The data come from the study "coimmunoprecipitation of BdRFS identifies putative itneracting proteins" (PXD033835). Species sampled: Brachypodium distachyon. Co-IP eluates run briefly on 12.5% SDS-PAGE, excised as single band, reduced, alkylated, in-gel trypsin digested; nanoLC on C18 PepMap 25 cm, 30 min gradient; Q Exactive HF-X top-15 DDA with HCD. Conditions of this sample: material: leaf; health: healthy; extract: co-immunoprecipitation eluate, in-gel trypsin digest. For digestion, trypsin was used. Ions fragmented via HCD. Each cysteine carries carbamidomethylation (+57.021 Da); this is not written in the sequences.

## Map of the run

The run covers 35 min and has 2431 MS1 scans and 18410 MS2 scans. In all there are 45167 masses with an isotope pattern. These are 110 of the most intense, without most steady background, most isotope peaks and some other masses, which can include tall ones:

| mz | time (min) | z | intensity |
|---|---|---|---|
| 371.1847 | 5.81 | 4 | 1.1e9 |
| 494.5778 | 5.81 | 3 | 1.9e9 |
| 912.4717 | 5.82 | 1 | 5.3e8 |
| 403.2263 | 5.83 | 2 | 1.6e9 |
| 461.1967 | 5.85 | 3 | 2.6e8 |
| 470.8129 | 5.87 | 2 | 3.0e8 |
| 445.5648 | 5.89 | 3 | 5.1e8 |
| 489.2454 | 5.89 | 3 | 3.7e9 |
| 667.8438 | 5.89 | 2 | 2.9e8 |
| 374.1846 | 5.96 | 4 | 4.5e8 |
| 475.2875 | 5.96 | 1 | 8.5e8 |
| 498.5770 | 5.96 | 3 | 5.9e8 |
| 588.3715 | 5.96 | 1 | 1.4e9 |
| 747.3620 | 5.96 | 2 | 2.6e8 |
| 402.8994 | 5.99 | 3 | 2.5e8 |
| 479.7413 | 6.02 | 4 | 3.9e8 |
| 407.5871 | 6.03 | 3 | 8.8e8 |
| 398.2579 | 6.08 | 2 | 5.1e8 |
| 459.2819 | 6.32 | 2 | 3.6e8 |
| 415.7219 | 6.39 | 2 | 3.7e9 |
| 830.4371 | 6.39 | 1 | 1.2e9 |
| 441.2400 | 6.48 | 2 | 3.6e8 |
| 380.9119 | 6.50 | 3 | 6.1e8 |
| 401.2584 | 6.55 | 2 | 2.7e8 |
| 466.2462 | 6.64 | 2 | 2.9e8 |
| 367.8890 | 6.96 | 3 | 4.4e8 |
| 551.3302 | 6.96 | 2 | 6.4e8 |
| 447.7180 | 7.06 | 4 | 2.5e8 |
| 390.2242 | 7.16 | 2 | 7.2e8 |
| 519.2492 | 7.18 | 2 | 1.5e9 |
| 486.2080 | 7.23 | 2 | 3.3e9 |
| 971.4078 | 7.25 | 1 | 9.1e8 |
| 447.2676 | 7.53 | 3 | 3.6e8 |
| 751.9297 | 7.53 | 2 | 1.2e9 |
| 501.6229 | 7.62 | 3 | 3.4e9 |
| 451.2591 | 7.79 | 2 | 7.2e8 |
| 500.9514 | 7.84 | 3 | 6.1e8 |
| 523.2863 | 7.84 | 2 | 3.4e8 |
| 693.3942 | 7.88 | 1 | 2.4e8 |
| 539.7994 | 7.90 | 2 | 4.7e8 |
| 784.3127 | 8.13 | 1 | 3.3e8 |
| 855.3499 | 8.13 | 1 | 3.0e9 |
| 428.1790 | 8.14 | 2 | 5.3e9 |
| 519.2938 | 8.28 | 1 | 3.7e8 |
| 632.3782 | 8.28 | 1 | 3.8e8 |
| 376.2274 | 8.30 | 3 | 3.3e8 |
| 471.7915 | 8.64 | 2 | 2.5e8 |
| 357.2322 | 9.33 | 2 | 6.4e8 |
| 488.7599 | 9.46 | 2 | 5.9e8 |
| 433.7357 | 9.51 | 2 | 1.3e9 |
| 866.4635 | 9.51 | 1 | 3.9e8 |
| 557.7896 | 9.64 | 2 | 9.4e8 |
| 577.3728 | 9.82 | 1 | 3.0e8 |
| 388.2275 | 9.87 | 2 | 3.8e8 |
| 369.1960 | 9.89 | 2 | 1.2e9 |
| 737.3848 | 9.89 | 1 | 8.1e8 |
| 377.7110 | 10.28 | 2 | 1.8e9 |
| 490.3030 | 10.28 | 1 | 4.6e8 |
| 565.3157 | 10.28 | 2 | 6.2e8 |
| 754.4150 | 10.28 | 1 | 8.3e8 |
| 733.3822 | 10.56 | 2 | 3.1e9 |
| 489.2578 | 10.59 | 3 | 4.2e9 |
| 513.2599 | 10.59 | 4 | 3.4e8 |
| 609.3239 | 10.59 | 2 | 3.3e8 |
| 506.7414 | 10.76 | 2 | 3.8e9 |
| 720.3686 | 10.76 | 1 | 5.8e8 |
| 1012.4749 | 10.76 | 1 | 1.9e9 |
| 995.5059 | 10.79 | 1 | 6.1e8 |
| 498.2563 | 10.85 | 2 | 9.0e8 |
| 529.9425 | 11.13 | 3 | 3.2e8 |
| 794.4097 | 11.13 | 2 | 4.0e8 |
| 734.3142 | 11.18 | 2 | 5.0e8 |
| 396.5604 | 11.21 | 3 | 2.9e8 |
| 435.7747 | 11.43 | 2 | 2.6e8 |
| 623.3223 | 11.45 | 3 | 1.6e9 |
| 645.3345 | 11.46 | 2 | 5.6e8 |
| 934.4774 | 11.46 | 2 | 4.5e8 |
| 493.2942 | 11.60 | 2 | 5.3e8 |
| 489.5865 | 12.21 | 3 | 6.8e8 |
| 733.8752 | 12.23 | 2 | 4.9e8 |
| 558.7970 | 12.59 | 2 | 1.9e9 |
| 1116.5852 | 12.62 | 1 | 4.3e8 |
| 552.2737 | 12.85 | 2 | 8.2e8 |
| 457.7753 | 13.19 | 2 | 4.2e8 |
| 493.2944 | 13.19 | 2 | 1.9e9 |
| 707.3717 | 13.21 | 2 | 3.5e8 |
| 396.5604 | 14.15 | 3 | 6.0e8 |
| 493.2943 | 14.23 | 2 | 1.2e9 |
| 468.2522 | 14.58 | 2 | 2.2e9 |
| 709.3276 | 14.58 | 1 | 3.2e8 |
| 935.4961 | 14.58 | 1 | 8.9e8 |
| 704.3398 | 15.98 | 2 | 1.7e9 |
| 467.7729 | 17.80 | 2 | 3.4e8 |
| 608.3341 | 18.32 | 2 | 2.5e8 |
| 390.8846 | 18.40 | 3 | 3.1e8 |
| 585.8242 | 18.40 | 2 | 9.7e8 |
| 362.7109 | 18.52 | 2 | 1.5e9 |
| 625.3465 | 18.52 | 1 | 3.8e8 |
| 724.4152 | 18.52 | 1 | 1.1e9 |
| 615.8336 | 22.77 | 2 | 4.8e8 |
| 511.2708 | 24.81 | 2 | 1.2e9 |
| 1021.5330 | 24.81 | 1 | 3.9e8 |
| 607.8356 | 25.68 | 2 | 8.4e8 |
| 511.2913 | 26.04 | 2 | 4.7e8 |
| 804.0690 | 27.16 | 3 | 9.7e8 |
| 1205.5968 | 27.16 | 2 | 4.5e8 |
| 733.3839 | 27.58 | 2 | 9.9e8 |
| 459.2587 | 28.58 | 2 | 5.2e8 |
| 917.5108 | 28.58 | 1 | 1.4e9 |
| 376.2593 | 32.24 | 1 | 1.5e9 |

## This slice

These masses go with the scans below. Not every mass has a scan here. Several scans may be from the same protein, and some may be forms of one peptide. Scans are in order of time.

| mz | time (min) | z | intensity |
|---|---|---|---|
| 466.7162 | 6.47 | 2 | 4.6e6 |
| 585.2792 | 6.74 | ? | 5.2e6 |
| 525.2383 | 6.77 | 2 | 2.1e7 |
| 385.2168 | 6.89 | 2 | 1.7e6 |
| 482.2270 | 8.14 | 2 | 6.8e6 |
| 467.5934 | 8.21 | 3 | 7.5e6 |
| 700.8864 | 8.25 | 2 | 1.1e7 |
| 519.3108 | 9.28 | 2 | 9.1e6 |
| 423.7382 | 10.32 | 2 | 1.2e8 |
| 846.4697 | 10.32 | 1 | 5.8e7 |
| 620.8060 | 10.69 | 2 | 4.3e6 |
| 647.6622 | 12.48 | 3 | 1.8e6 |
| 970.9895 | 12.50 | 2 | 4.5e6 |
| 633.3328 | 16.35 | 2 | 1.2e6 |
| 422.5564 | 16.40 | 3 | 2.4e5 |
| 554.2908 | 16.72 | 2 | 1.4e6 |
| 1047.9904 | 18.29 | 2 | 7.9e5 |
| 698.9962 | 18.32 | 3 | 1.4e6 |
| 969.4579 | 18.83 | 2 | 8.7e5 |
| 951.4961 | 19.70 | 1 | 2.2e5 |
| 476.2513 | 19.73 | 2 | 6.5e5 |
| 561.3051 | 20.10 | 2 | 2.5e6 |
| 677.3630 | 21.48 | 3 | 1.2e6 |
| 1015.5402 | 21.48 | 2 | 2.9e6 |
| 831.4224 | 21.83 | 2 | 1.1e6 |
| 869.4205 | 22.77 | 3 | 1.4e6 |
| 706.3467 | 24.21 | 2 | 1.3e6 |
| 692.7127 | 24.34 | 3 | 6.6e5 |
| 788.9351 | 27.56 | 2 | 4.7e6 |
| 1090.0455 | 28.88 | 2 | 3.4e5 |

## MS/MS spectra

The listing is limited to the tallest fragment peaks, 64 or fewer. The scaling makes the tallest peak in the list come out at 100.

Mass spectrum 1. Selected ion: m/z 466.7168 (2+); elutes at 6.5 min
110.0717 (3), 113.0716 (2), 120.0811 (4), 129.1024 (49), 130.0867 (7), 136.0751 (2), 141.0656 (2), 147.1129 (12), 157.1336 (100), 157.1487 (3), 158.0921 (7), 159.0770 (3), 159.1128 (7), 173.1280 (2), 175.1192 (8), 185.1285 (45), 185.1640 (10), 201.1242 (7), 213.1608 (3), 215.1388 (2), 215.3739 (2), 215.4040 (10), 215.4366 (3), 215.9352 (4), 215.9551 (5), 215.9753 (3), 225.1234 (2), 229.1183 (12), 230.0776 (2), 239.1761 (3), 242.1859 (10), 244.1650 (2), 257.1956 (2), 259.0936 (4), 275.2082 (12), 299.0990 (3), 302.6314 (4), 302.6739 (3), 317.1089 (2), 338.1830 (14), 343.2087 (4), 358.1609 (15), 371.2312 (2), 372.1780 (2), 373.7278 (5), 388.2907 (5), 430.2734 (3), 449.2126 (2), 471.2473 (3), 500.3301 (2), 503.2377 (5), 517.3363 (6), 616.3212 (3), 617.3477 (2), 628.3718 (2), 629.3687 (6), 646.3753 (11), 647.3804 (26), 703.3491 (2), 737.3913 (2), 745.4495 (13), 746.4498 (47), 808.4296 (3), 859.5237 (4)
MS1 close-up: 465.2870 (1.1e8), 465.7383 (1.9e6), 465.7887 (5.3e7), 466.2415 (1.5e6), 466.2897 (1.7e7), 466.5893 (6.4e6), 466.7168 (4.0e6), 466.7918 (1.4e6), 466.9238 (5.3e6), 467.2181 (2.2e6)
Proposed peptides:
#1 DNSLCPAR	likely, 70%
#2 something unlisted	unlikely, 30%
Protein: chitinase (LOC100829018, I1I5T0), if the peptide is right
Ion assignments: 175.12 y1; 158.09 y1-NH3; 503.24 y4; 343.21 y3; 299.10 b3-H2O; 616.32 y5; 230.08 b2; 703.35 y6; 317.11 b3

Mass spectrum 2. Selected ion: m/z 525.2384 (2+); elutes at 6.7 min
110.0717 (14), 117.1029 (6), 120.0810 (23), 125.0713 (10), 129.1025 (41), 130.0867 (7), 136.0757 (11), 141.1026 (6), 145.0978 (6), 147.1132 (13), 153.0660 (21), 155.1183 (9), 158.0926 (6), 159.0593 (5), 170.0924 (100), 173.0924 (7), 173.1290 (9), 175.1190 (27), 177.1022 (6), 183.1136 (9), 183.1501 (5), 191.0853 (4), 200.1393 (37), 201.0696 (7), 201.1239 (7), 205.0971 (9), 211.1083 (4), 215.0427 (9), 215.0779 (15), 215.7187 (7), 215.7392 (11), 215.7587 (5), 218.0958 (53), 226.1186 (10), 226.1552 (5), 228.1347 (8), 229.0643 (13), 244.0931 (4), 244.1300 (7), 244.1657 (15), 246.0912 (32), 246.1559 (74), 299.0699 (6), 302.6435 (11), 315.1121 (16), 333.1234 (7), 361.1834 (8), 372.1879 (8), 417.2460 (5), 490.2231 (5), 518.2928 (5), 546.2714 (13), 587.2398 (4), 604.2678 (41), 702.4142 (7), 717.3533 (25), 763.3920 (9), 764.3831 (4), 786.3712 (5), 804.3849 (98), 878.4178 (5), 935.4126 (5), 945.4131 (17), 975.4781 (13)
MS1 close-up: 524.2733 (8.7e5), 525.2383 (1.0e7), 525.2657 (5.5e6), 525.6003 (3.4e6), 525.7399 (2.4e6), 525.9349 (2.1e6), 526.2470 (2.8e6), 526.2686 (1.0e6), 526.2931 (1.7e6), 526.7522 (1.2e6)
Proposed peptides:
#1 NMSINEDAR	confident, 99%
Protein: Thylakoid lumenal 17.4 kDa protein, chloroplastic (LOC100841350, A0A0Q3FCC2)
Ion assignments: 804.38 y7; 246.16 y2; 218.10 a2; 604.27 y5; 200.14 int(IN-CO); 246.09 b2; 175.12 y1; 717.35 y6; 315.11 b3-H2O; 229.06 b2-NH3; 173.13 int(SI-CO); 183.11 int(SI-H2O); 228.13 int(IN); 361.18 y3; 333.12 b3; 201.12 int(SI); 158.09 y1-NH3; 490.22 y4; 786.37 y7-H2O; 244.09 int(NE); 587.24 y5-NH3

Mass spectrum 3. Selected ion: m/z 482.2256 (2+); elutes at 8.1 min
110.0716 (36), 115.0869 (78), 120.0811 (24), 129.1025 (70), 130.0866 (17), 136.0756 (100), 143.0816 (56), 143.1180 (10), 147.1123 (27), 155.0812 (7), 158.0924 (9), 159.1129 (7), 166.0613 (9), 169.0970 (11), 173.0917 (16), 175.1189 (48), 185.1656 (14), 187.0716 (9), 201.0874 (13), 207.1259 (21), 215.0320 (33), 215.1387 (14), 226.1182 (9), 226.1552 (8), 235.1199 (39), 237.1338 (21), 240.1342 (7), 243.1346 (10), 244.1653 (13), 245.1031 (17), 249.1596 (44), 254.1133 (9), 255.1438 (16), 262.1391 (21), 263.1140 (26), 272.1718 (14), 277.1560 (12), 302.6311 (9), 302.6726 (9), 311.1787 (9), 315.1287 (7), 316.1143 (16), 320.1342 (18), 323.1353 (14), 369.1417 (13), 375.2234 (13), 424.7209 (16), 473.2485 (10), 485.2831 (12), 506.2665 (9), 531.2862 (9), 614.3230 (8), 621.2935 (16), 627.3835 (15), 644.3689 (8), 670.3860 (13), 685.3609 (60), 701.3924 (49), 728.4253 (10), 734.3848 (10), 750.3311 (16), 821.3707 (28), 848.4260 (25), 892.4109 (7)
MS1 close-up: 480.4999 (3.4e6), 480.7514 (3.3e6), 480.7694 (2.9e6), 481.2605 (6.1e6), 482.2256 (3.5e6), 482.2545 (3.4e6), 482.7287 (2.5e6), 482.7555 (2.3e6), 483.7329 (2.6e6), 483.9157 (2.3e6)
Proposed peptides:
#1 AAAEDMIDK	confident, 99%
Protein: Ferredoxin--nitrite reductase, chloroplastic (LOC100834109, I1IEV4)
Ion assignments: 115.09 a2; 129.10 y1-H2O; 143.08 b2; 821.37 y7; 147.11 y1; 262.14 y2; 130.09 y1-NH3; 316.11 int(AED); 621.29 y5; 750.33 y6; 375.22 y3; 302.63 y5-NH3 2+; 506.27 y4; 892.41 y8

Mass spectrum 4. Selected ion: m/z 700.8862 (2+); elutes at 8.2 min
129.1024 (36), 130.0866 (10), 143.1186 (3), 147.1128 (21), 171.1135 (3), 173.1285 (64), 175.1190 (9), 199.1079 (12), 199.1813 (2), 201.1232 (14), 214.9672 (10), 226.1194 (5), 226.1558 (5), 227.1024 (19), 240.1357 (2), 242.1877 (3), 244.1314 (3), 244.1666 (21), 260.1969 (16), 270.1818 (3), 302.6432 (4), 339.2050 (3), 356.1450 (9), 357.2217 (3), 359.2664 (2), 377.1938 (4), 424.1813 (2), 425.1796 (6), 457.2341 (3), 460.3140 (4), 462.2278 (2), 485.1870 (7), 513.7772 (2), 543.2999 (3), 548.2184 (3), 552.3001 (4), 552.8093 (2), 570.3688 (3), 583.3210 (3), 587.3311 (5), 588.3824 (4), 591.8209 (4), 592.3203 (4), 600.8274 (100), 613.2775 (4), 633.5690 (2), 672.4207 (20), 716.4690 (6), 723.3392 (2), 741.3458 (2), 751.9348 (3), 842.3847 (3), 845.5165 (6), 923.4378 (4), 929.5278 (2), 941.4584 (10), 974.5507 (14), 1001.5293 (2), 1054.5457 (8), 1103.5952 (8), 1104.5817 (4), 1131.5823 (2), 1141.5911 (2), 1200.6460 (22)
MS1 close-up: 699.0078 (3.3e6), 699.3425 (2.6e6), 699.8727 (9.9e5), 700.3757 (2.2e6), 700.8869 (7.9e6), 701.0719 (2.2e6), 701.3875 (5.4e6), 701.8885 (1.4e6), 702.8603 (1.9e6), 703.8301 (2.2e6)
Proposed peptides:
#1 SLPEEEKQTVLK	confident, 99%
Protein: 4-alpha-glucanotransferase (LOC100839794, A0A0Q3GVX8)
Ion assignments: 600.83 y10 2+; 173.13 a2; 129.10 y1-H2O; 1200.65 y10; 147.11 y1; 227.10 int(PE); 260.20 y2; 201.12 b2; 974.55 y8; 199.11 int(PE-CO); 130.09 y1-NH3; 941.46 b8; 356.15 int(PEE); 1103.60 y9; 485.19 int(PEEE); 845.52 y7; 716.47 y6; 460.31 y4; 923.44 b8-H2O; 592.32 y10-NH3 2+; 552.30 y9 2+; 591.82 y10-H2O 2+; 242.19 y2-H2O; 270.18 a3; 543.30 y9-H2O 2+; 570.37 y5-H2O; 741.35 int(PEEEKQ); 462.23 b8-H2O 2+; 359.27 y3

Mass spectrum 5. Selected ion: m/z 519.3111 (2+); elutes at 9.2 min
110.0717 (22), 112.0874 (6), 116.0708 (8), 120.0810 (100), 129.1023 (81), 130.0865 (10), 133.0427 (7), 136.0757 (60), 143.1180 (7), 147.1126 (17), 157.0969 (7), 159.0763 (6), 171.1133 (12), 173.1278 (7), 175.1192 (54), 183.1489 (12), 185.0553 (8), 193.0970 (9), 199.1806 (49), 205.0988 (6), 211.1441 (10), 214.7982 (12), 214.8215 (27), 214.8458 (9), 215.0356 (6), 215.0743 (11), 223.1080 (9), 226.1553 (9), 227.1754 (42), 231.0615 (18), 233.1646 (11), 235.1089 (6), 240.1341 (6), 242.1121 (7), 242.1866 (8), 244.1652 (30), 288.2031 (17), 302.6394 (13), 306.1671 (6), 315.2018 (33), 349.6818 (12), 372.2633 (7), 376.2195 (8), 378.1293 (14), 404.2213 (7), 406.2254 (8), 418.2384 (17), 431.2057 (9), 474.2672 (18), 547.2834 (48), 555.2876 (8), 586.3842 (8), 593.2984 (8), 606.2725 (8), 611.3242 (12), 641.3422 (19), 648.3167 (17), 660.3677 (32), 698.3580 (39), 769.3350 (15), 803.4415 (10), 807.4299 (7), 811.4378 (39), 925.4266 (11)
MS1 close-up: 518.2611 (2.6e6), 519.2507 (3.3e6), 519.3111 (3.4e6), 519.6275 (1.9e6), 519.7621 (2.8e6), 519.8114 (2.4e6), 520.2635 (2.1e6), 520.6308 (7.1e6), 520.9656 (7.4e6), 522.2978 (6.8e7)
Proposed peptides:
#1 LLLSHGELR	probable, 90%
Protein: 4-alpha-glucanotransferase (LOC100839794, A0A0Q3GVX8)
Ion assignments: 175.12 y1; 199.18 a2; 227.18 b2; 698.36 y6; 811.44 y7; 110.07 imm H; 474.27 y4; 288.20 y2; 349.68 y6 2+; 611.32 y5; 406.23 y7 2+; 306.17 y5 2+; 112.09 imm R-NH3
Likely co-fragmented peptide: DDFIEKDR (2+, m/z 519.25): 231.06 b2; 378.13 b3; 418.24 y3; 547.28 y4; 660.37 y5

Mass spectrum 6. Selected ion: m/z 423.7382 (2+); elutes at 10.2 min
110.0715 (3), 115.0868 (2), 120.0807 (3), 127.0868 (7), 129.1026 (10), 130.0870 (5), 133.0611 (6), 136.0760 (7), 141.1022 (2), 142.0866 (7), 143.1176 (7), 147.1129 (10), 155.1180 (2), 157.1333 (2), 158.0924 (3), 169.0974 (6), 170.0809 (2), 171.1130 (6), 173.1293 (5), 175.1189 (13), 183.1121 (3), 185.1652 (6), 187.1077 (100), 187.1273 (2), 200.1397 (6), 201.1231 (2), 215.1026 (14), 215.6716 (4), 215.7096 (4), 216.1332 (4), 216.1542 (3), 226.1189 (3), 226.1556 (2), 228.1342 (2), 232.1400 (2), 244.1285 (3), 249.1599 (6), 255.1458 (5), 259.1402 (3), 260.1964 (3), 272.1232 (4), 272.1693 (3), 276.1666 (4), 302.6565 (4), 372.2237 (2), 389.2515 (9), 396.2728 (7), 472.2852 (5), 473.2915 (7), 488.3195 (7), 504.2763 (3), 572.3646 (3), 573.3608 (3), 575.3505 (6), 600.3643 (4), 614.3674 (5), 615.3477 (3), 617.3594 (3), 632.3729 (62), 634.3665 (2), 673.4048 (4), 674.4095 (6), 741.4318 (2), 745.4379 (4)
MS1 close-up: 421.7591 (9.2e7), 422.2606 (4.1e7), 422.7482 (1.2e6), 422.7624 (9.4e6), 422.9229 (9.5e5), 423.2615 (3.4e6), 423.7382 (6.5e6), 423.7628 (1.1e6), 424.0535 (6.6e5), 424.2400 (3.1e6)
Proposed peptides:
#1 DVGSVITR	confident, 99%
Protein: chitinase (LOC100829018, I1I5T0)
Ion assignments: 187.11 a2; 632.37 y6; 215.10 b2; 175.12 y1; 389.25 y3; 488.32 y4; 575.35 y5; 614.37 y6-H2O; 272.12 b3; 276.17 y2; 244.13 a3; 158.09 y1-NH3; 615.35 y6-NH3; 259.14 y2-NH3; 372.22 y3-NH3

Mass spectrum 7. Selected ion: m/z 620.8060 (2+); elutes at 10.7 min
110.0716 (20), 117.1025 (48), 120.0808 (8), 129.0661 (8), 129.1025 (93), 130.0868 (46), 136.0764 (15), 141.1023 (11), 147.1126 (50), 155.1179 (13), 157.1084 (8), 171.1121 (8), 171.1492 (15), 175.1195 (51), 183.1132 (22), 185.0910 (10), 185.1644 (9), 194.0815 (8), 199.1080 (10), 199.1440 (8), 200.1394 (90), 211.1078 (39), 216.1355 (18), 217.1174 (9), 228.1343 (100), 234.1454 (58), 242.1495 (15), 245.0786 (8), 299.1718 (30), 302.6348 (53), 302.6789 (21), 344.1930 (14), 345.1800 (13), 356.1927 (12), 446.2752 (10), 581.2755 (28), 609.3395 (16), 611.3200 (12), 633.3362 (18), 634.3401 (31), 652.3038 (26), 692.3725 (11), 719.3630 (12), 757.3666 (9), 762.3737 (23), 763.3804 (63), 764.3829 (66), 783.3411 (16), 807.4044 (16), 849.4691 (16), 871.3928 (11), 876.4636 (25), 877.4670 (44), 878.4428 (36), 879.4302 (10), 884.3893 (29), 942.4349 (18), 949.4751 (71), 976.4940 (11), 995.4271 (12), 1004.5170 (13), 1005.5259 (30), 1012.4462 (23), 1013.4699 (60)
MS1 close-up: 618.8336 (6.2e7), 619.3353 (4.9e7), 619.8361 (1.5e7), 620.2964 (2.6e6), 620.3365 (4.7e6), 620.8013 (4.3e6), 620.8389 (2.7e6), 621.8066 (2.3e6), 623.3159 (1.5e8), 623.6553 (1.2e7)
Proposed peptides:
#1 VQAADM[+15.9949]YSLAR	confident, 99%
Protein: Ferredoxin--nitrite reductase, chloroplastic (LOC100834109, I1IEV4)
Ion assignments: 228.13 b2; 200.14 a2; 949.48 y9-CH4SO; 1013.47 y9; 175.12 y1; 211.11 b2-NH3; 878.44 y8-CH4SO; 299.17 b3; 942.43 y8; 609.34 y5; 807.40 y7-CH4SO; 136.08 imm Y; 692.37 y6-CH4SO; 871.39 y7; 446.28 y4; 157.11 y1-H2O

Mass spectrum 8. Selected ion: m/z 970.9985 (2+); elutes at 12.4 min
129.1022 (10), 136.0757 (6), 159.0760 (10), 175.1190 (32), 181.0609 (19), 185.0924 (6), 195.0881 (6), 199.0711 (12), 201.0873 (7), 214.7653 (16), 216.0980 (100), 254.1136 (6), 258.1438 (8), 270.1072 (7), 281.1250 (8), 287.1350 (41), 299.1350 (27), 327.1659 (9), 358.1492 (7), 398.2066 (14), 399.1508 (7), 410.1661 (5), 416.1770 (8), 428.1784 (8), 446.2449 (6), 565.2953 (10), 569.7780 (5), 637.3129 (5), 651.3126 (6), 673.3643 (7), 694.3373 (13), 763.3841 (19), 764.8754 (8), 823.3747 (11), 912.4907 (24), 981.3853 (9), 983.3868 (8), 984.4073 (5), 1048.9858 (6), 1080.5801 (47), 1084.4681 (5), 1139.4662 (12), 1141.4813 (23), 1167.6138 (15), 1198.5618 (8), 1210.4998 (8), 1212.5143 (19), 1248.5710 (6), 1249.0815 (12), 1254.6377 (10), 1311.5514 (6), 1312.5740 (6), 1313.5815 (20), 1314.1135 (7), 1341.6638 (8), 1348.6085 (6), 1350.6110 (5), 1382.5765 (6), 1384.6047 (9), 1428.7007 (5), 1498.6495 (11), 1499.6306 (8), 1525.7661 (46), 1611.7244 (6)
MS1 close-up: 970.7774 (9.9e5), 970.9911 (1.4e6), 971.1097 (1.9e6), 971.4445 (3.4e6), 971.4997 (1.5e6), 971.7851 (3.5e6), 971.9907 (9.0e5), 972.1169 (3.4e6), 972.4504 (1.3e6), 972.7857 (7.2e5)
Proposed peptides:
#1 SAVSAPSSSSPAPAAGAVAAER	probable, 90%
Protein: Ferredoxin--nitrite reductase, chloroplastic (LOC100834109, I1IEV4)
Ion assignments: 1080.58 y12; 1525.77 y17; 287.14 y2-NH3; 175.12 y1; 912.49 y10; 763.38 y17 2+; 1167.61 y13; 398.21 b5-H2O; 1254.64 y14; 159.08 b2; 327.17 b4-H2O; 1341.66 y15; 258.14 b3; 673.36 y7; 1428.70 y16

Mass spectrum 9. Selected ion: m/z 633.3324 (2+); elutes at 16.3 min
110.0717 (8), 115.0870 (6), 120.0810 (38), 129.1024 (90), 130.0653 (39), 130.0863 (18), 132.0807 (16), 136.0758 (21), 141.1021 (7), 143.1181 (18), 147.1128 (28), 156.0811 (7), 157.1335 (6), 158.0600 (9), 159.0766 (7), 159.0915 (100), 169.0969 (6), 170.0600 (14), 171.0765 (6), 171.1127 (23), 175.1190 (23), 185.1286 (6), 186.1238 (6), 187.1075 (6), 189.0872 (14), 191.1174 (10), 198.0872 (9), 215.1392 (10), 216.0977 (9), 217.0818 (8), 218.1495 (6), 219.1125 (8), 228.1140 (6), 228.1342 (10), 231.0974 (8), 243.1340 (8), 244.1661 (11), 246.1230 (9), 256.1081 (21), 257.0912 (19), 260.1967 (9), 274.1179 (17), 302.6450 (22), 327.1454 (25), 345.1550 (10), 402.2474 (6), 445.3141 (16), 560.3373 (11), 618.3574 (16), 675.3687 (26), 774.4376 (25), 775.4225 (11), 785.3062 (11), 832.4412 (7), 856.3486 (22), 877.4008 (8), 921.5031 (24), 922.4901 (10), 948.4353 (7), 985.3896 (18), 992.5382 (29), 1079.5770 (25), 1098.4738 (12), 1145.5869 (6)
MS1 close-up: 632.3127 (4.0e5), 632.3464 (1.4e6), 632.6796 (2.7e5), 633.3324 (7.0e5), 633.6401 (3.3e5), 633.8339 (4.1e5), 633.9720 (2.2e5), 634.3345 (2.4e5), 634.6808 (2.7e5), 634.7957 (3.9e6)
Proposed peptides:
#1 WSAFVDDGKIK	confident, 99%
Protein: Glutaredoxin-dependent peroxiredoxin (LOC100832637, I1HE99)
Ion assignments: 159.09 imm W; 129.10 y1-H2O; 120.08 imm F; 992.54 y9; 147.11 y1; 675.37 y6; 1079.58 y10; 774.44 y7; 327.15 b3-H2O; 921.50 y8; 256.11 b2-H2O; 130.09 y1-NH3; 274.12 b2; 445.31 y4; 560.34 y5; 191.12 int(AF-CO); 345.16 b3; 246.12 a2; 260.20 y2; 219.11 int(AF); 159.08 int(SA); 186.12 int(GK)

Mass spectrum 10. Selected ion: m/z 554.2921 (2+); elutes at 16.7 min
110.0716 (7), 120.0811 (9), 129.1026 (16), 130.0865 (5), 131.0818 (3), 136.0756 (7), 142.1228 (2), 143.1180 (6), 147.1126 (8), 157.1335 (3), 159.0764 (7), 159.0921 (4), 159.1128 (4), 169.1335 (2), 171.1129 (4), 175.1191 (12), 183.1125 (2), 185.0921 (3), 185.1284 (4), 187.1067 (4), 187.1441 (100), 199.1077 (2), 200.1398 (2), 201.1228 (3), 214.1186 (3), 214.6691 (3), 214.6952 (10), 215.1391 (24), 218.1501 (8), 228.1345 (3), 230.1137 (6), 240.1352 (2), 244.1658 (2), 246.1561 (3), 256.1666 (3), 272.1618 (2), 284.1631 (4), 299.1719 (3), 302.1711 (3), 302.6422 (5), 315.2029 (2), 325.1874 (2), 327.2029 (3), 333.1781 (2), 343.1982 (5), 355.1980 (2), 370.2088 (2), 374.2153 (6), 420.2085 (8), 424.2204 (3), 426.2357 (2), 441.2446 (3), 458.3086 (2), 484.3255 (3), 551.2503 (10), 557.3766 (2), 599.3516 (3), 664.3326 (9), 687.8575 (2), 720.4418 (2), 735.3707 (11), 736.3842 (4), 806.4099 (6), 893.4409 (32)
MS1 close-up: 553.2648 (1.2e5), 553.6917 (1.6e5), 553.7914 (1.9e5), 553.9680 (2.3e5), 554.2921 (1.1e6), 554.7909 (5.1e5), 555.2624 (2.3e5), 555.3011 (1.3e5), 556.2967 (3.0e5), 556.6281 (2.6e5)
Proposed peptides:
#1 TLSAALMSDAK	confident, 99%
Protein: Thylakoid lumenal 17.4 kDa protein, chloroplastic (LOC100841350, A0A0Q3FCC2)
Ion assignments: 187.14 a2; 893.44 y9; 215.14 b2; 129.10 y1-H2O; 735.37 y7; 551.25 y5; 664.33 y6; 218.15 y2; 147.11 y1; 420.21 y4; 159.08 int(SA); 806.41 y8; 230.11 int(SAA); 343.20 int(LSAA); 130.09 y1-NH3; 185.13 int(AL); 284.16 b3-H2O; 157.13 int(AL-CO); 302.17 b3; 131.08 int(SA-CO); 201.12 y2-NH3; 256.17 int(AAL); 333.18 y3; 426.24 b5-H2O; 200.14 y2-H2O; 355.20 b4-H2O; 272.16 int(LSA)

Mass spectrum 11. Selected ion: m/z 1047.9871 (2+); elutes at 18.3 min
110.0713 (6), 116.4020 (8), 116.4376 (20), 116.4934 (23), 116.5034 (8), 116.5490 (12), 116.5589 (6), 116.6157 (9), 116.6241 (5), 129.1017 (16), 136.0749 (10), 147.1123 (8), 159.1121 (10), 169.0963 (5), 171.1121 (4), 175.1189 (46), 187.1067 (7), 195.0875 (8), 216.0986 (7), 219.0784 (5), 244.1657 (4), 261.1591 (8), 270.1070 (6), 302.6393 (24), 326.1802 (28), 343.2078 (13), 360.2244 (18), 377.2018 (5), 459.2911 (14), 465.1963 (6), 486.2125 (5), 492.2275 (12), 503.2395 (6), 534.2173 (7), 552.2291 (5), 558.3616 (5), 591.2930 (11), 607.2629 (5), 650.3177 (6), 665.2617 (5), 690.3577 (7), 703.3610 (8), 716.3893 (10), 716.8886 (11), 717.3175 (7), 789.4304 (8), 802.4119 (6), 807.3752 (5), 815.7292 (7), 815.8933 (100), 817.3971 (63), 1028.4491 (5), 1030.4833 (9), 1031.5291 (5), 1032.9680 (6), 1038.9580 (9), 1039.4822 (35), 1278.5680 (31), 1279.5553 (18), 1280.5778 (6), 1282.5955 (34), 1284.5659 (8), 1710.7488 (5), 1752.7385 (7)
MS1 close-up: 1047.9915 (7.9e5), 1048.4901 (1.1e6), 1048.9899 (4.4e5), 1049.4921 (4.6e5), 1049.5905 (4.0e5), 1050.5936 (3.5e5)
Proposed peptides:
#1 SVYDSMLPNRDNSLCPAR	confident, 99%
Protein: chitinase (LOC100829018, I1I5T0)
Ion assignments: 815.89 y14 2+; 817.40 y7; 175.12 y1; 1039.48 p-NH3 2+; 1282.60 y11-NH3; 1278.57 b11; 326.18 y3-NH3; 343.21 y3; 159.11 a2; 136.07 imm Y; 703.36 y6; 187.11 b2; 534.22 b5-H2O; 503.24 y4; 650.32 y11 2+; 465.20 b4; 665.26 b6-H2O; 552.23 b5; 219.08 int(SM); 807.38 y14-NH3 2+; 486.21 y4-NH3; 169.10 b2-H2O

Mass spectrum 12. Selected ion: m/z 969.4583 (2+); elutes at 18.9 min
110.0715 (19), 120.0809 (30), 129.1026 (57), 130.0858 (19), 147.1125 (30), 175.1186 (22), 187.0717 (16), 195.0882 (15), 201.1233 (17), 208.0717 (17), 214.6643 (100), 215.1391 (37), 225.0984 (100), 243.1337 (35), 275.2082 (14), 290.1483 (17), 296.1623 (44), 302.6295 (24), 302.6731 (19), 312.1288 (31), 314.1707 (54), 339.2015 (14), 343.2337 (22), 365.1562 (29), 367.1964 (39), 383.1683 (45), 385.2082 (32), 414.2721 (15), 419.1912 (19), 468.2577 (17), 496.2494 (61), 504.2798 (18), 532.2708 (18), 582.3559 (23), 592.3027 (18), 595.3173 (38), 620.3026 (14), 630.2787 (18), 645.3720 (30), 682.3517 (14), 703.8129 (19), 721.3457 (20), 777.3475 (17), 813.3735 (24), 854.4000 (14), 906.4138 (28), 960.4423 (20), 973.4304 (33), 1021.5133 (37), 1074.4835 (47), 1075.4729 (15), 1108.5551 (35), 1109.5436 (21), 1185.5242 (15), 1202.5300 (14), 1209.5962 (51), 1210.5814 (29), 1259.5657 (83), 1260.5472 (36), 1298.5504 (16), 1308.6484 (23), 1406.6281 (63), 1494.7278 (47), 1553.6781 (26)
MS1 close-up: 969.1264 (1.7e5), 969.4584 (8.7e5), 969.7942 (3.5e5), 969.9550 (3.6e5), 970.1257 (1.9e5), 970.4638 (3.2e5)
Proposed peptides:
#1 ELAAFFGQTS[+27.9949]HETTGGTR	probable, 85%
#2 something unlisted	unlikely, 15%
Protein: chitinase (LOC100829018, I1I5T0)
Ion assignments: 1259.57 y12; 1406.63 y13; 314.17 b3; 1074.48 y10; 296.16 b3-H2O; 367.20 b4-H2O; 215.14 a2; 243.13 b2; 973.43 y9; 385.21 b4; 120.08 imm F; 1553.68 y14; 175.12 y1; 721.35 y7; 960.44 p-H2O 2+; 703.81 y13 2+; 110.07 imm H; 504.28 a5; 630.28 y12 2+; 532.27 b5; 592.30 y6; 777.35 y14 2+; 290.15 int(AAF); 1185.52 y11-NH3; 1202.53 y11

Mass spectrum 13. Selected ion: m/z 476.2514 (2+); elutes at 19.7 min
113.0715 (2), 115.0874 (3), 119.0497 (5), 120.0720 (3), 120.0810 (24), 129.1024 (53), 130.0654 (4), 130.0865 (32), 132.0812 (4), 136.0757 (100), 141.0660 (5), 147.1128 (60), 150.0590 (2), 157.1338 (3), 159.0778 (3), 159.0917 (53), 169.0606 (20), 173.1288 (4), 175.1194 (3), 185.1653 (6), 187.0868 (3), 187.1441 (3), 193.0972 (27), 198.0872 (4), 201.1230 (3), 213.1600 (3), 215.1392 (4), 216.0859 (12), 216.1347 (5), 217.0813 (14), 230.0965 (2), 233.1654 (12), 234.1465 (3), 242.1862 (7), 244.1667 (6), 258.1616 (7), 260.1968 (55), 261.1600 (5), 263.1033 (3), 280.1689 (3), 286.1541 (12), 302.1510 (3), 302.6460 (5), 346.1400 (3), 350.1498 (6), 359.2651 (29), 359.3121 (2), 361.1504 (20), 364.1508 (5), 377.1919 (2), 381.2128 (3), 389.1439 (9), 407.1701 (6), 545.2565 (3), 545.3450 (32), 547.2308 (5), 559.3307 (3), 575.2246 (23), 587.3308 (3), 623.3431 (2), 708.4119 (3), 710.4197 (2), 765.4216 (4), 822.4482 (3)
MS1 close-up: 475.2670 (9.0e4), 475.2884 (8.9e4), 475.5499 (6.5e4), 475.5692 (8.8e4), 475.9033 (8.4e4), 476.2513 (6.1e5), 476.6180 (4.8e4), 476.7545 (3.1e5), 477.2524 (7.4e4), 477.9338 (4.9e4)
Proposed peptides:
#1 EGGYWVLK	confident, 99%
Protein: Ferredoxin--nitrite reductase, chloroplastic (LOC100834109, I1IEV4)
Ion assignments: 136.08 imm Y; 147.11 y1; 260.20 y2; 129.10 y1-H2O; 159.09 imm W; 545.35 y4; 130.09 y1-NH3; 359.27 y3; 575.22 b5-H2O; 169.06 b2-H2O; 286.15 int(WV); 389.14 b4-H2O; 242.19 y2-H2O; 258.16 int(WV-CO); 407.17 int(GYW); 185.17 int(VL-CO); 350.15 int(YW); 708.41 y5; 822.45 y7; 213.16 int(VL); 159.08 a2

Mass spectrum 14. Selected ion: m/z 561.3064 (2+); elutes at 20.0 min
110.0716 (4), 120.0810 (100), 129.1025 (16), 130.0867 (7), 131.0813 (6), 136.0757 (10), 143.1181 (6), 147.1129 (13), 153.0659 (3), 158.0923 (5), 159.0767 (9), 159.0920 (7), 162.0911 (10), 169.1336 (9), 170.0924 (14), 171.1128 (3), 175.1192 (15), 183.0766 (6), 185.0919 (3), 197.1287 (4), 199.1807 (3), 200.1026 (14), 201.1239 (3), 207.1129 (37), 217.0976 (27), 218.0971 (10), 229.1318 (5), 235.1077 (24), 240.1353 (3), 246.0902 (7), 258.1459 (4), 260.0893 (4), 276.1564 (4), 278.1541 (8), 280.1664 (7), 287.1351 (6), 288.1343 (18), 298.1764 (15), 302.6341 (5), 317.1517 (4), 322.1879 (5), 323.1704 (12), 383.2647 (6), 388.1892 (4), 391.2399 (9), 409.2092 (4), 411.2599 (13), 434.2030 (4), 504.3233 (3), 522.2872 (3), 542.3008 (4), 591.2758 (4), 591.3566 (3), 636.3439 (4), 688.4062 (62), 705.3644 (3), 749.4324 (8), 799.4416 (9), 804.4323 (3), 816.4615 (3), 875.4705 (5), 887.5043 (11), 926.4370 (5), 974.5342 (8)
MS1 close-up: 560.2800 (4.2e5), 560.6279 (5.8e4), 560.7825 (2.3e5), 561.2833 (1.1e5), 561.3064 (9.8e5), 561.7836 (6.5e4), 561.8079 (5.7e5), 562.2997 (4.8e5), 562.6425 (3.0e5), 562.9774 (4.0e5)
Proposed peptides:
#1 FSAQPSLLMK	confident, 99%
Protein: Ferredoxin--nitrite reductase, chloroplastic (LOC100834109, I1IEV4)
Ion assignments: 120.08 imm F; 688.41 y6; 207.11 a2; 217.10 b2-H2O; 235.11 b2; 288.13 b3-H2O; 129.10 y1-H2O; 298.18 int(PSL); 200.10 int(AQ); 147.11 y1; 411.26 int(PSLL); 887.50 y8; 159.08 int(SA); 799.44 y7-NH3; 391.24 y3; 974.53 y9; 278.15 y2; 280.17 int(PSL-H2O); 130.09 y1-NH3; 287.14 int(SAQ); 131.08 int(SA-CO); 542.30 int(PSLLM); 434.20 b4; 185.09 int(PS); 591.36 y5; 201.12 int(SL); 816.46 y7; 504.32 y4

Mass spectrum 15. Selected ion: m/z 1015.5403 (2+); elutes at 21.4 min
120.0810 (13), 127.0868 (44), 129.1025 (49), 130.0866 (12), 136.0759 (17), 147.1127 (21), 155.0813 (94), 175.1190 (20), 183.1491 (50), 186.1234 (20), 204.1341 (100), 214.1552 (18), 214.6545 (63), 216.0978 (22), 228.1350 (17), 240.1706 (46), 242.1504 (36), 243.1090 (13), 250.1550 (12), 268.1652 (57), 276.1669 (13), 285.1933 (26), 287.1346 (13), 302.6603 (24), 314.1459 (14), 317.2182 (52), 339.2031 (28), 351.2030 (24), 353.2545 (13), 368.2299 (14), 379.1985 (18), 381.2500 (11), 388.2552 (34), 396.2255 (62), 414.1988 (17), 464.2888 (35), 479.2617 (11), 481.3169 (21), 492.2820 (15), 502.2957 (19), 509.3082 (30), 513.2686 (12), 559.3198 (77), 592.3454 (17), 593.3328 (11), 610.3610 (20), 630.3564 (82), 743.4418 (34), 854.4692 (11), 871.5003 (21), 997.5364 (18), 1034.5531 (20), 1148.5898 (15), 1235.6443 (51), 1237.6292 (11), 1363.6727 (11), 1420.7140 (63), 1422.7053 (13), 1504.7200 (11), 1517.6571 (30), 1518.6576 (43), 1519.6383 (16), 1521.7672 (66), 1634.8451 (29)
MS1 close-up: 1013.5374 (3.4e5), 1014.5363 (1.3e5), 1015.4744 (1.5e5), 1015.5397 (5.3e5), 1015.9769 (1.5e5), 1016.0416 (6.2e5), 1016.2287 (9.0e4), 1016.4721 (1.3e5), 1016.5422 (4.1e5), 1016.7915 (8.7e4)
Proposed peptides:
#1 GPIQLTGQSNYQLAGNAIGK	confident, 99%
Protein: chitinase (LOC100829018, I1I5T0)
Ion assignments: 204.13 y2; 155.08 b2; 630.36 y7; 559.32 y6; 1521.77 y15; 1420.71 y14; 396.23 b4; 268.17 b3; 317.22 y3; 1235.64 y12; 129.10 y1-H2O; 240.17 a3; 127.09 a2; 242.15 int(IQ); 743.44 y8; 388.26 y4; 509.31 b5; 1634.85 y16; 339.20 int(PIQ); 216.10 int(QS); 871.50 y9; 147.11 y1; 186.12 y2-H2O; 1034.55 y10; 610.36 b6; 502.30 y5; 379.20 b4-NH3; 214.16 int(IQ-CO); 136.08 imm Y; 592.35 b6-H2O; 492.28 b5-NH3; 368.23 a4; 314.15 int(AGNA); 287.13 int(TGQ); 243.11 int(AGN); 250.16 b3-H2O; 130.09 y1-NH3; 593.33 b6-NH3; 854.47 y9-NH3; 1504.72 y15-NH3

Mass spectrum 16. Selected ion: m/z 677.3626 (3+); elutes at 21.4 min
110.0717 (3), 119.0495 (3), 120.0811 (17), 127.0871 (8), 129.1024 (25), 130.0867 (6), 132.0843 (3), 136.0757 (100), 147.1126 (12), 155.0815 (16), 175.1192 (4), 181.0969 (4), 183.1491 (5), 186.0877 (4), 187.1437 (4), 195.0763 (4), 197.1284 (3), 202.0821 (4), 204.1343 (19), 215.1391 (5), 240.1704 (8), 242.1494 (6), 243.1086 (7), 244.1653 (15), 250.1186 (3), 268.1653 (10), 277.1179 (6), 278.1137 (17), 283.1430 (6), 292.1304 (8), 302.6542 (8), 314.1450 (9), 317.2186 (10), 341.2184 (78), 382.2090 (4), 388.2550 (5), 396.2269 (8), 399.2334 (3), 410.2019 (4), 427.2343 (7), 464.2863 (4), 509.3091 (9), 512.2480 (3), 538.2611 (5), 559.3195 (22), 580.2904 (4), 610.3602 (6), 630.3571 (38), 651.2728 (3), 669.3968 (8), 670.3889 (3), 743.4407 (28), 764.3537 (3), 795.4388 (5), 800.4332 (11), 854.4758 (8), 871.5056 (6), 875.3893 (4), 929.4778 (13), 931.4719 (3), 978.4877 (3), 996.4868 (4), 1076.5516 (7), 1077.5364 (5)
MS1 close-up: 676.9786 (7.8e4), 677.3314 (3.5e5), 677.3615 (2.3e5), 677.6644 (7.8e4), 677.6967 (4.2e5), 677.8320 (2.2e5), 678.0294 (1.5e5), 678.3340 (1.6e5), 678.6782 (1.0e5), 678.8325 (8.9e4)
Same neutral mass as scan 15, in a different charge state and at about the same time. The peaks in common include that scan's y1, y2, y3, y4, y6, y7, y8 and y9.
Proposed peptides:
#1 GPIQLTGQSNYQLAGNAIGK	confident, 99%
Protein: chitinase (LOC100829018, I1I5T0)
Ion assignments: 136.08 imm Y; 630.36 y7; 743.44 y8; 129.10 y1-H2O; 559.32 y6; 204.13 y2; 155.08 b2; 147.11 y1; 317.22 y3; 268.17 b3; 509.31 b5; 314.15 int(AGNA); 396.23 b4; 127.09 a2; 240.17 a3; 854.48 y9-NH3; 292.13 int(YQ); 243.11 int(AGN); 871.51 y9; 130.09 y1-NH3; 610.36 b6; 242.15 int(IQ); 388.26 y4; 795.44 b8; 215.14 int(LT); 202.08 int(SN); 186.09 int(GQ); 187.14 int(LT-CO); 197.13 int(LT-H2O)
Likely co-fragmented peptide: GGYFEMTNIPPK (2+, m/z 677.33): 244.17 y2; 278.11 b3; 341.22 y3; 669.40 y6; 800.43 y7; 929.48 y8; 1076.55 y9

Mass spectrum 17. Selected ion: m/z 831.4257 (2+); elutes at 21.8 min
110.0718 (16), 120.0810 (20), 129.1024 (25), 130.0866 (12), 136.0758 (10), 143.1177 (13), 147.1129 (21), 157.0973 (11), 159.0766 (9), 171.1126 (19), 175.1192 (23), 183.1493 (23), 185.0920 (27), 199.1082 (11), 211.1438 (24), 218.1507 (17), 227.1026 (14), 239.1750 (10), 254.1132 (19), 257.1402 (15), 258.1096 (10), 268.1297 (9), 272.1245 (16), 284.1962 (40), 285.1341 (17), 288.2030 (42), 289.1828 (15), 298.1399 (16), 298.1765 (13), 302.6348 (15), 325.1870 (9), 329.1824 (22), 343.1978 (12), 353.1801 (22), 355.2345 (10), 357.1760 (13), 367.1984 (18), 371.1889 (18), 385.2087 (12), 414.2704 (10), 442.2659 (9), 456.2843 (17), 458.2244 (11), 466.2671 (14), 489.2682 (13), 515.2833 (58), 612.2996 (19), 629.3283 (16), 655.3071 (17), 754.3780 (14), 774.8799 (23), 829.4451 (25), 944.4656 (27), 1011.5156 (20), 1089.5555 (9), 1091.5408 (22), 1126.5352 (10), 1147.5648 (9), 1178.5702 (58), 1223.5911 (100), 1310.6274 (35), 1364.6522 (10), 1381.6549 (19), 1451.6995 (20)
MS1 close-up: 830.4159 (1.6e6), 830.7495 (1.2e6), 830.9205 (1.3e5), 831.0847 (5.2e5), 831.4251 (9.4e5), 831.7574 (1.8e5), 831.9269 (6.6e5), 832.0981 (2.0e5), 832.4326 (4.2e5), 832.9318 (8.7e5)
Proposed peptides:
#1 IPSSVSFDSLNPEAAK	confident, 99%
Protein: 4-alpha-glucanotransferase (LOC100839794, A0A0Q3GVX8)
Ion assignments: 1178.57 y11; 515.28 y5; 944.47 y9; 829.45 y8; 129.10 y1-H2O; 211.14 b2; 183.15 a2; 774.88 y15 2+; 1091.54 y10; 147.11 y1; 1451.70 y14; 120.08 imm F; 612.30 y6-NH3; 254.11 int(PSS-H2O); 367.20 b4-H2O; 218.15 y2; 272.12 int(PSS); 298.14 int(PEA); 629.33 y6; 289.18 y3; 466.27 b5-H2O; 298.18 b3; 385.21 b4; 130.09 y1-NH3; 458.22 int(PSSVS); 1364.65 y13; 325.19 int(LNP); 1147.56 b11

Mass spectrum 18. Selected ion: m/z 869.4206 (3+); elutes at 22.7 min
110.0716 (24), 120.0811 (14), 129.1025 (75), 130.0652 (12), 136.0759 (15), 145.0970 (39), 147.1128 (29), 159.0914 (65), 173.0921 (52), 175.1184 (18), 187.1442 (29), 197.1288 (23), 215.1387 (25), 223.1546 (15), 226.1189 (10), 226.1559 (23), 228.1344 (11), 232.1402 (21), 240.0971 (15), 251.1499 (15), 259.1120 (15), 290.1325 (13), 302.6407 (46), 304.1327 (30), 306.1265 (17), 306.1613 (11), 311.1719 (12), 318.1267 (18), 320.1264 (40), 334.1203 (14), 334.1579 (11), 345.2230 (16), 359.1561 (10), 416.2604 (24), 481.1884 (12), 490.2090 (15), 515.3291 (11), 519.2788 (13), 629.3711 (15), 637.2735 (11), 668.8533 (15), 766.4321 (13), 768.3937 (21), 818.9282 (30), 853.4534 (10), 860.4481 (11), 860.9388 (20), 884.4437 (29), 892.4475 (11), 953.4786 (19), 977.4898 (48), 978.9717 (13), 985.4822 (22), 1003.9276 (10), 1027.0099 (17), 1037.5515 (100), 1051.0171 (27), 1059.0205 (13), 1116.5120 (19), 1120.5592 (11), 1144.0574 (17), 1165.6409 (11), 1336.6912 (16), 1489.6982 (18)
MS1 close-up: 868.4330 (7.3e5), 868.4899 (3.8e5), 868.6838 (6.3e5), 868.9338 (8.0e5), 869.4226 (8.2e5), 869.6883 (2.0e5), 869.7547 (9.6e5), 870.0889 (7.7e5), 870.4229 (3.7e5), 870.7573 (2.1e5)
Proposed peptides:
#1 TAMWFWM[+15.9949]TAQGNKPSSHNVALGR	likely, 80%
#2 TAM[+15.9949]WFWMTAQGNKPSSHNVALGR	unlikely, 15%
Protein: chitinase (LOC100829018, I1I5T0)
Ion assignments under the best match: 1037.55 y10; 159.09 imm W; 173.09 b2; 320.13 int(M[+15.9949]TA); 145.10 a2; 304.13 b3; 818.93 y16 2+; 416.26 y4; 110.07 imm H; 226.16 int(KP); 985.48 y18 2+; 768.39 y15 2+; 232.14 y2; 953.48 y18-CH4SO 2+; 175.12 y1; 318.13 int(MW); 306.13 int(WM[+15.9949]-CO); 345.22 y3; 1336.69 y13; 629.37 y6; 668.85 y13 2+; 490.21 b4; 334.12 int(WM[+15.9949]); 120.08 imm F; 290.13 int(MW-CO); 519.28 y10 2+; 1059.02 y19 2+; 766.43 y7; 481.19 int(FWM[+15.9949]); 892.45 y17 2+; 860.45 y17-CH4SO 2+; 515.33 y5; 637.27 b5; 1165.64 y11; 853.45 y8

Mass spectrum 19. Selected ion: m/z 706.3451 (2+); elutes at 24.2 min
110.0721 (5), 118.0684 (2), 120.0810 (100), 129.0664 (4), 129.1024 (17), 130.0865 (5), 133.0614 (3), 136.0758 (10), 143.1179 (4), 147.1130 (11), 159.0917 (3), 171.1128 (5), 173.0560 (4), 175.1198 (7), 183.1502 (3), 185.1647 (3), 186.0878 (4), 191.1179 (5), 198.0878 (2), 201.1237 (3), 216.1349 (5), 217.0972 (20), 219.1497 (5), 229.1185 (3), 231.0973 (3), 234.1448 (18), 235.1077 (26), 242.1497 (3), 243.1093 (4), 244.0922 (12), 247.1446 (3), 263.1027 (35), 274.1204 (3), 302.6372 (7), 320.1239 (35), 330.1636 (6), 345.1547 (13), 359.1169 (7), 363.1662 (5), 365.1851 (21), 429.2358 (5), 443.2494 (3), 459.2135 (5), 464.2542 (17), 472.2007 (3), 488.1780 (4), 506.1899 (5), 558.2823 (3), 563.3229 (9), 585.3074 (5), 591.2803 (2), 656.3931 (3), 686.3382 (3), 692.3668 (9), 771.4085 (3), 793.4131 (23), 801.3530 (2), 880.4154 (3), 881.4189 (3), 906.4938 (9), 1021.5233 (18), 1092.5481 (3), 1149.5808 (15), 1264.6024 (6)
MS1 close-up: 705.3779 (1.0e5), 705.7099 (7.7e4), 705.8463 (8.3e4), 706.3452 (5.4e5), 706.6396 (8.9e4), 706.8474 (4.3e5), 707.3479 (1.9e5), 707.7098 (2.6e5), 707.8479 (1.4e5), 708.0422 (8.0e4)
Proposed peptides:
#1 FDGADLTEVVMSK	confident, 99%
Protein: Thylakoid lumenal 17.4 kDa protein, chloroplastic (LOC100841350, A0A0Q3FCC2)
Ion assignments: 120.08 imm F; 263.10 b2; 320.12 b3; 235.11 a2; 793.41 y7; 365.19 y3; 234.14 y2; 1021.52 y9; 464.25 y4; 129.10 y1-H2O; 1149.58 y11; 244.09 int(DGA); 147.11 y1; 692.37 y6; 563.32 y5; 906.49 y8; 359.12 int(DGAD); 1264.60 y12; 330.16 int(DLT); 429.24 int(TEVV); 130.09 y1-NH3; 216.13 y2-H2O; 506.19 b5; 173.06 int(DG); 488.18 b5-H2O; 129.07 int(GA); 443.25 int(LTEV); 229.12 int(DL); 231.10 int(TE); 201.12 int(DL-CO)

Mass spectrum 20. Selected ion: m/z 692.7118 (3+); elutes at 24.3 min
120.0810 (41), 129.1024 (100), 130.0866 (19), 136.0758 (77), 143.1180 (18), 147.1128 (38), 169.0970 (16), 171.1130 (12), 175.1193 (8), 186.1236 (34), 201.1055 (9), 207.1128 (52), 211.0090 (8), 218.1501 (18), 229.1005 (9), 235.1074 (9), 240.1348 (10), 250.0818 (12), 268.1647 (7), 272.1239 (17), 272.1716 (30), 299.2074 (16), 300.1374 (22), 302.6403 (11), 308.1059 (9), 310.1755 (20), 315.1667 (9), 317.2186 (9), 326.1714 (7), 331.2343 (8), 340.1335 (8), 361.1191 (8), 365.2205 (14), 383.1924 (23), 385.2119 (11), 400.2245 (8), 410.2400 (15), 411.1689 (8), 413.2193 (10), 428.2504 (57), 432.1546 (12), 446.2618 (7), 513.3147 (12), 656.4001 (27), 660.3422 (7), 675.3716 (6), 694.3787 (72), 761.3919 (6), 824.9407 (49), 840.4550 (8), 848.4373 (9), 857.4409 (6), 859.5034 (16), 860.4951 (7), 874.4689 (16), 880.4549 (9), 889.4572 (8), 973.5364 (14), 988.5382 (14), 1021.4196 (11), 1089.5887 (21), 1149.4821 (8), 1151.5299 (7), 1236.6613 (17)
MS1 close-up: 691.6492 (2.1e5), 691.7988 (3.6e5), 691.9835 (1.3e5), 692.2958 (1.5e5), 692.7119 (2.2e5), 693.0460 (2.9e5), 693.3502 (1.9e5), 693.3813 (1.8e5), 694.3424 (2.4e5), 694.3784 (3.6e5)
Proposed peptides:
#1 LGKEPMALFTESGIRDLAK	confident, 99%
Protein: Ferredoxin--nitrite reductase, chloroplastic (LOC100834109, I1IEV4)
Ion assignments: 129.10 y1-H2O; 428.25 b4; 824.94 y15 2+; 120.08 imm F; 147.11 y1; 300.14 int(PMA); 1089.59 y10; 130.09 y1-NH3; 143.12 a2; 218.15 y2; 1236.66 y11; 299.21 b3; 859.50 y8; 410.24 b4-H2O; 988.54 y9; 171.11 b2; 413.22 int(PMAL); 880.45 y16-H2O 2+; 315.17 int(GKE); 889.46 y16 2+; 331.23 y3; 446.26 y4; 675.37 y12 2+

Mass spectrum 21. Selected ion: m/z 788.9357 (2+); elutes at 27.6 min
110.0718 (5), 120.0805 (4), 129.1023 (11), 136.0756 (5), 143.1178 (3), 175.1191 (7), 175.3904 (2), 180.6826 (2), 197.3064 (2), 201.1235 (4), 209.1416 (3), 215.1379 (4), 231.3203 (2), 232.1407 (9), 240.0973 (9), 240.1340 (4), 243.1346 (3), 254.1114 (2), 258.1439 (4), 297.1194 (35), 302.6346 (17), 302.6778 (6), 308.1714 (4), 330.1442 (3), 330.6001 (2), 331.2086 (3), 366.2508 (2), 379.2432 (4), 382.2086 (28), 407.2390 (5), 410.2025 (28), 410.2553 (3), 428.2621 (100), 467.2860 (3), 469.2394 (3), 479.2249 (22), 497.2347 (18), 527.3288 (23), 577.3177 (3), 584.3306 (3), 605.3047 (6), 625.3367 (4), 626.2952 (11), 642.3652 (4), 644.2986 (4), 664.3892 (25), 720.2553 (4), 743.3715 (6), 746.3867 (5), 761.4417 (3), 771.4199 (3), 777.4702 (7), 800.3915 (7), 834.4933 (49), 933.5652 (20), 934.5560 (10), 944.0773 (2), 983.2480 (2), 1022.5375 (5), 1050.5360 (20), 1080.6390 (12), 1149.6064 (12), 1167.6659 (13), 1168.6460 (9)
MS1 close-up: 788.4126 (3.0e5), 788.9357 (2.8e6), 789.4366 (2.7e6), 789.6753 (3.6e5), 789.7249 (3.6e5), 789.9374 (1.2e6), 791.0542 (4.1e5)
Proposed peptides:
#1 [-17.0265]-QQGLSFVGLHVPVGR	confident, 99%
Protein: Ferredoxin--nitrite reductase, chloroplastic (LOC100834109, I1IEV4)
Ion assignments: 428.26 y4; 834.49 y8; 297.12 b3; 382.21 a4; 410.20 b4; 664.39 y6; 527.33 y5; 479.22 b5-H2O; 1050.54 b10; 933.57 y9; 497.23 b5; 1167.67 y11; 1149.61 b11; 1080.64 y10; 626.30 b6-H2O; 232.14 y2; 240.10 b2; 175.12 y1; 777.47 y7; 800.39 b8; 743.37 b7; 407.24 int(VGLH); 1022.54 a10; 110.07 imm H; 240.13 int(GLS-H2O); 120.08 imm F; 201.12 int(LS); 644.30 b6; 308.17 int(GLH); 258.14 int(GLS); 467.29 y9 2+; 584.33 y11 2+; 331.21 y3; 469.24 a5

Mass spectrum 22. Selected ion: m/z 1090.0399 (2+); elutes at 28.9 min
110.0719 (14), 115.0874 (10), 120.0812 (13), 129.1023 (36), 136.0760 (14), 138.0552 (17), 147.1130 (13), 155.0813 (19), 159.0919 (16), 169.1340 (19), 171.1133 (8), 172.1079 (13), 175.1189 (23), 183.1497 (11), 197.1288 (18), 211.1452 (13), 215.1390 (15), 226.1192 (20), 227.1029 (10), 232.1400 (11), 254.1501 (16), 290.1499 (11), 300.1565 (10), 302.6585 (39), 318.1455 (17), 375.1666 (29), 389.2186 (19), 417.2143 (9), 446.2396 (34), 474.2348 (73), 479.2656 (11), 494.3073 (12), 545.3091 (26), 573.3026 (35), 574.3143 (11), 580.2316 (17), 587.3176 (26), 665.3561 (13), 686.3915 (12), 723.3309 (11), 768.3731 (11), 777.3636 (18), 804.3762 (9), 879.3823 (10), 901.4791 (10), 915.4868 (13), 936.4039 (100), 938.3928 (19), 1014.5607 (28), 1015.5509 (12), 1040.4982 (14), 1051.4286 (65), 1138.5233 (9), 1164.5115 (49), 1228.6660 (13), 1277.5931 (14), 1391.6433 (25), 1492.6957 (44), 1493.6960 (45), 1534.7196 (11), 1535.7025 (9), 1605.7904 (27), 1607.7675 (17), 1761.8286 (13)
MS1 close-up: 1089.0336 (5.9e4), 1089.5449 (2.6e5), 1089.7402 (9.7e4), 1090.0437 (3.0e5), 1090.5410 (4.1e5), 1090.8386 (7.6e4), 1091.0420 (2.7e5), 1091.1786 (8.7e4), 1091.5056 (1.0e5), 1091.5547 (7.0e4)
Proposed peptides:
#1 VPGYGVITNIIN[+0.9840]GGLECGMGR isolated at M+1	probable, 90%
Protein: chitinase (LOC100829018, I1I5T0)
Ion assignments: 936.40 y9; 474.23 b5; 1051.43 y10; 1164.51 y11; 1493.70 y14 M+1; 1492.70 y14; 573.30 b6; 446.24 a5; 375.17 int(PGYG); 1014.56 b10; 587.32 int(PGYGVI); 545.31 a6; 1391.64 y13; 175.12 y1; 169.13 a2; 389.22 a4; 155.08 int(PG); 197.13 b2; 580.23 y5; 318.15 int(PGY); 254.15 b3; 215.14 int(IT); 136.08 imm Y; 1277.59 y12; 686.39 b7; 232.14 y2; 901.48 b9; 300.16 int(GLE); 879.38 y8; 417.21 b4; 171.11 int(GL)

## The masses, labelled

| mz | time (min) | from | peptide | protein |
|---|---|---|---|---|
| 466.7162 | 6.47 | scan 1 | DNSLCPAR (uncertain) | chitinase (I1I5T0), if the peptide is right |
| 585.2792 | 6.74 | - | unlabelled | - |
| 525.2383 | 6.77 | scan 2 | NMSINEDAR | Thylakoid lumenal 17.4 kDa protein, chloroplastic (A0A0Q3FCC2) |
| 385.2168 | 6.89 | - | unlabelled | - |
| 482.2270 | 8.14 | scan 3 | AAAEDMIDK | Ferredoxin--nitrite reductase, chloroplastic (I1IEV4) |
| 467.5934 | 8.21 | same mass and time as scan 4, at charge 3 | SLPEEEKQTVLK | 4-alpha-glucanotransferase (A0A0Q3GVX8) |
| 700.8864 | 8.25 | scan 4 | SLPEEEKQTVLK | 4-alpha-glucanotransferase (A0A0Q3GVX8) |
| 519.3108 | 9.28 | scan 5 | LLLSHGELR | 4-alpha-glucanotransferase (A0A0Q3GVX8) |
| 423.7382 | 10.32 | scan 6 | DVGSVITR | chitinase (I1I5T0) |
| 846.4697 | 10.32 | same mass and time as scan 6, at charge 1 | DVGSVITR | chitinase (I1I5T0) |
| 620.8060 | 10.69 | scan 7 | VQAADM[+15.9949]YSLAR | Ferredoxin--nitrite reductase, chloroplastic (I1IEV4) |
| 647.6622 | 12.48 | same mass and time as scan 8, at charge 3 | SAVSAPSSSSPAPAAGAVAAER | Ferredoxin--nitrite reductase, chloroplastic (I1IEV4) |
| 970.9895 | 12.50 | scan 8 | SAVSAPSSSSPAPAAGAVAAER | Ferredoxin--nitrite reductase, chloroplastic (I1IEV4) |
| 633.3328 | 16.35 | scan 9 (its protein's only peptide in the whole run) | WSAFVDDGKIK | Glutaredoxin-dependent peroxiredoxin (I1HE99) (rests on one peptide) |
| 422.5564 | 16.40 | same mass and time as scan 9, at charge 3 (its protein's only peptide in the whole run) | WSAFVDDGKIK | Glutaredoxin-dependent peroxiredoxin (I1HE99) (rests on one peptide) |
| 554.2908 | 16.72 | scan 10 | TLSAALMSDAK | Thylakoid lumenal 17.4 kDa protein, chloroplastic (A0A0Q3FCC2) |
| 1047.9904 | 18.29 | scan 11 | SVYDSMLPNRDNSLCPAR | chitinase (I1I5T0) |
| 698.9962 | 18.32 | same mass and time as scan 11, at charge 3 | SVYDSMLPNRDNSLCPAR | chitinase (I1I5T0) |
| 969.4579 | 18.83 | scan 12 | ELAAFFGQTS[+27.9949]HETTGGTR | chitinase (I1I5T0) |
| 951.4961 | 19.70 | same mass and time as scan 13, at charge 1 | EGGYWVLK | Ferredoxin--nitrite reductase, chloroplastic (I1IEV4) |
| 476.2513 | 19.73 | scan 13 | EGGYWVLK | Ferredoxin--nitrite reductase, chloroplastic (I1IEV4) |
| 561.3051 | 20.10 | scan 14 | FSAQPSLLMK | Ferredoxin--nitrite reductase, chloroplastic (I1IEV4) |
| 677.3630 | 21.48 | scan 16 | GPIQLTGQSNYQLAGNAIGK | chitinase (I1I5T0) |
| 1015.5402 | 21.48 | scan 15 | GPIQLTGQSNYQLAGNAIGK | chitinase (I1I5T0) |
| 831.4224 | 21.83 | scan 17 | IPSSVSFDSLNPEAAK | 4-alpha-glucanotransferase (A0A0Q3GVX8) |
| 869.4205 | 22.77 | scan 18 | TAMWFWM[+15.9949]TAQGNKPSSHNVALGR (site uncertain) | chitinase (I1I5T0) |
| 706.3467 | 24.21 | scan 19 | FDGADLTEVVMSK | Thylakoid lumenal 17.4 kDa protein, chloroplastic (A0A0Q3FCC2) |
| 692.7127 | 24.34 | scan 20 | LGKEPMALFTESGIRDLAK | Ferredoxin--nitrite reductase, chloroplastic (I1IEV4) |
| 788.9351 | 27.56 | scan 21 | [-17.0265]-QQGLSFVGLHVPVGR | Ferredoxin--nitrite reductase, chloroplastic (I1IEV4) |
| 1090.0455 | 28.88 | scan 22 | VPGYGVITNIIN[+0.9840]GGLECGMGR isolated at M+1 | chitinase (I1I5T0) |

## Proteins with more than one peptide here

- Scans 2, 10 and 19: 3 peptides of Thylakoid lumenal 17.4 kDa protein, chloroplastic (LOC100841350, A0A0Q3FCC2). These scans cover residues 121-144 and 213-221 of its 227 residues.
- Scans 3, 7, 8, 13, 14, 20 and 21: 7 peptides of Ferredoxin--nitrite reductase, chloroplastic (LOC100834109, I1IEV4). These scans cover residues 36-57, 66-73, 88-106, 374-382, 397-422 and 462-471 of its 598 residues.
- Scans 4, 5 and 17: 3 peptides of 4-alpha-glucanotransferase (LOC100839794, A0A0Q3GVX8). These scans cover residues 236-244, 525-536 and 592-607 of its 618 residues.
- Scans 6, 11, 12, 15, 16, 18 and 22: 6 peptides of chitinase (LOC100829018, I1I5T0). These scans cover residues 23-48, 78-95, 123-142, 161-183 and 196-216 of its 252 residues. Scan 1 may belong here too.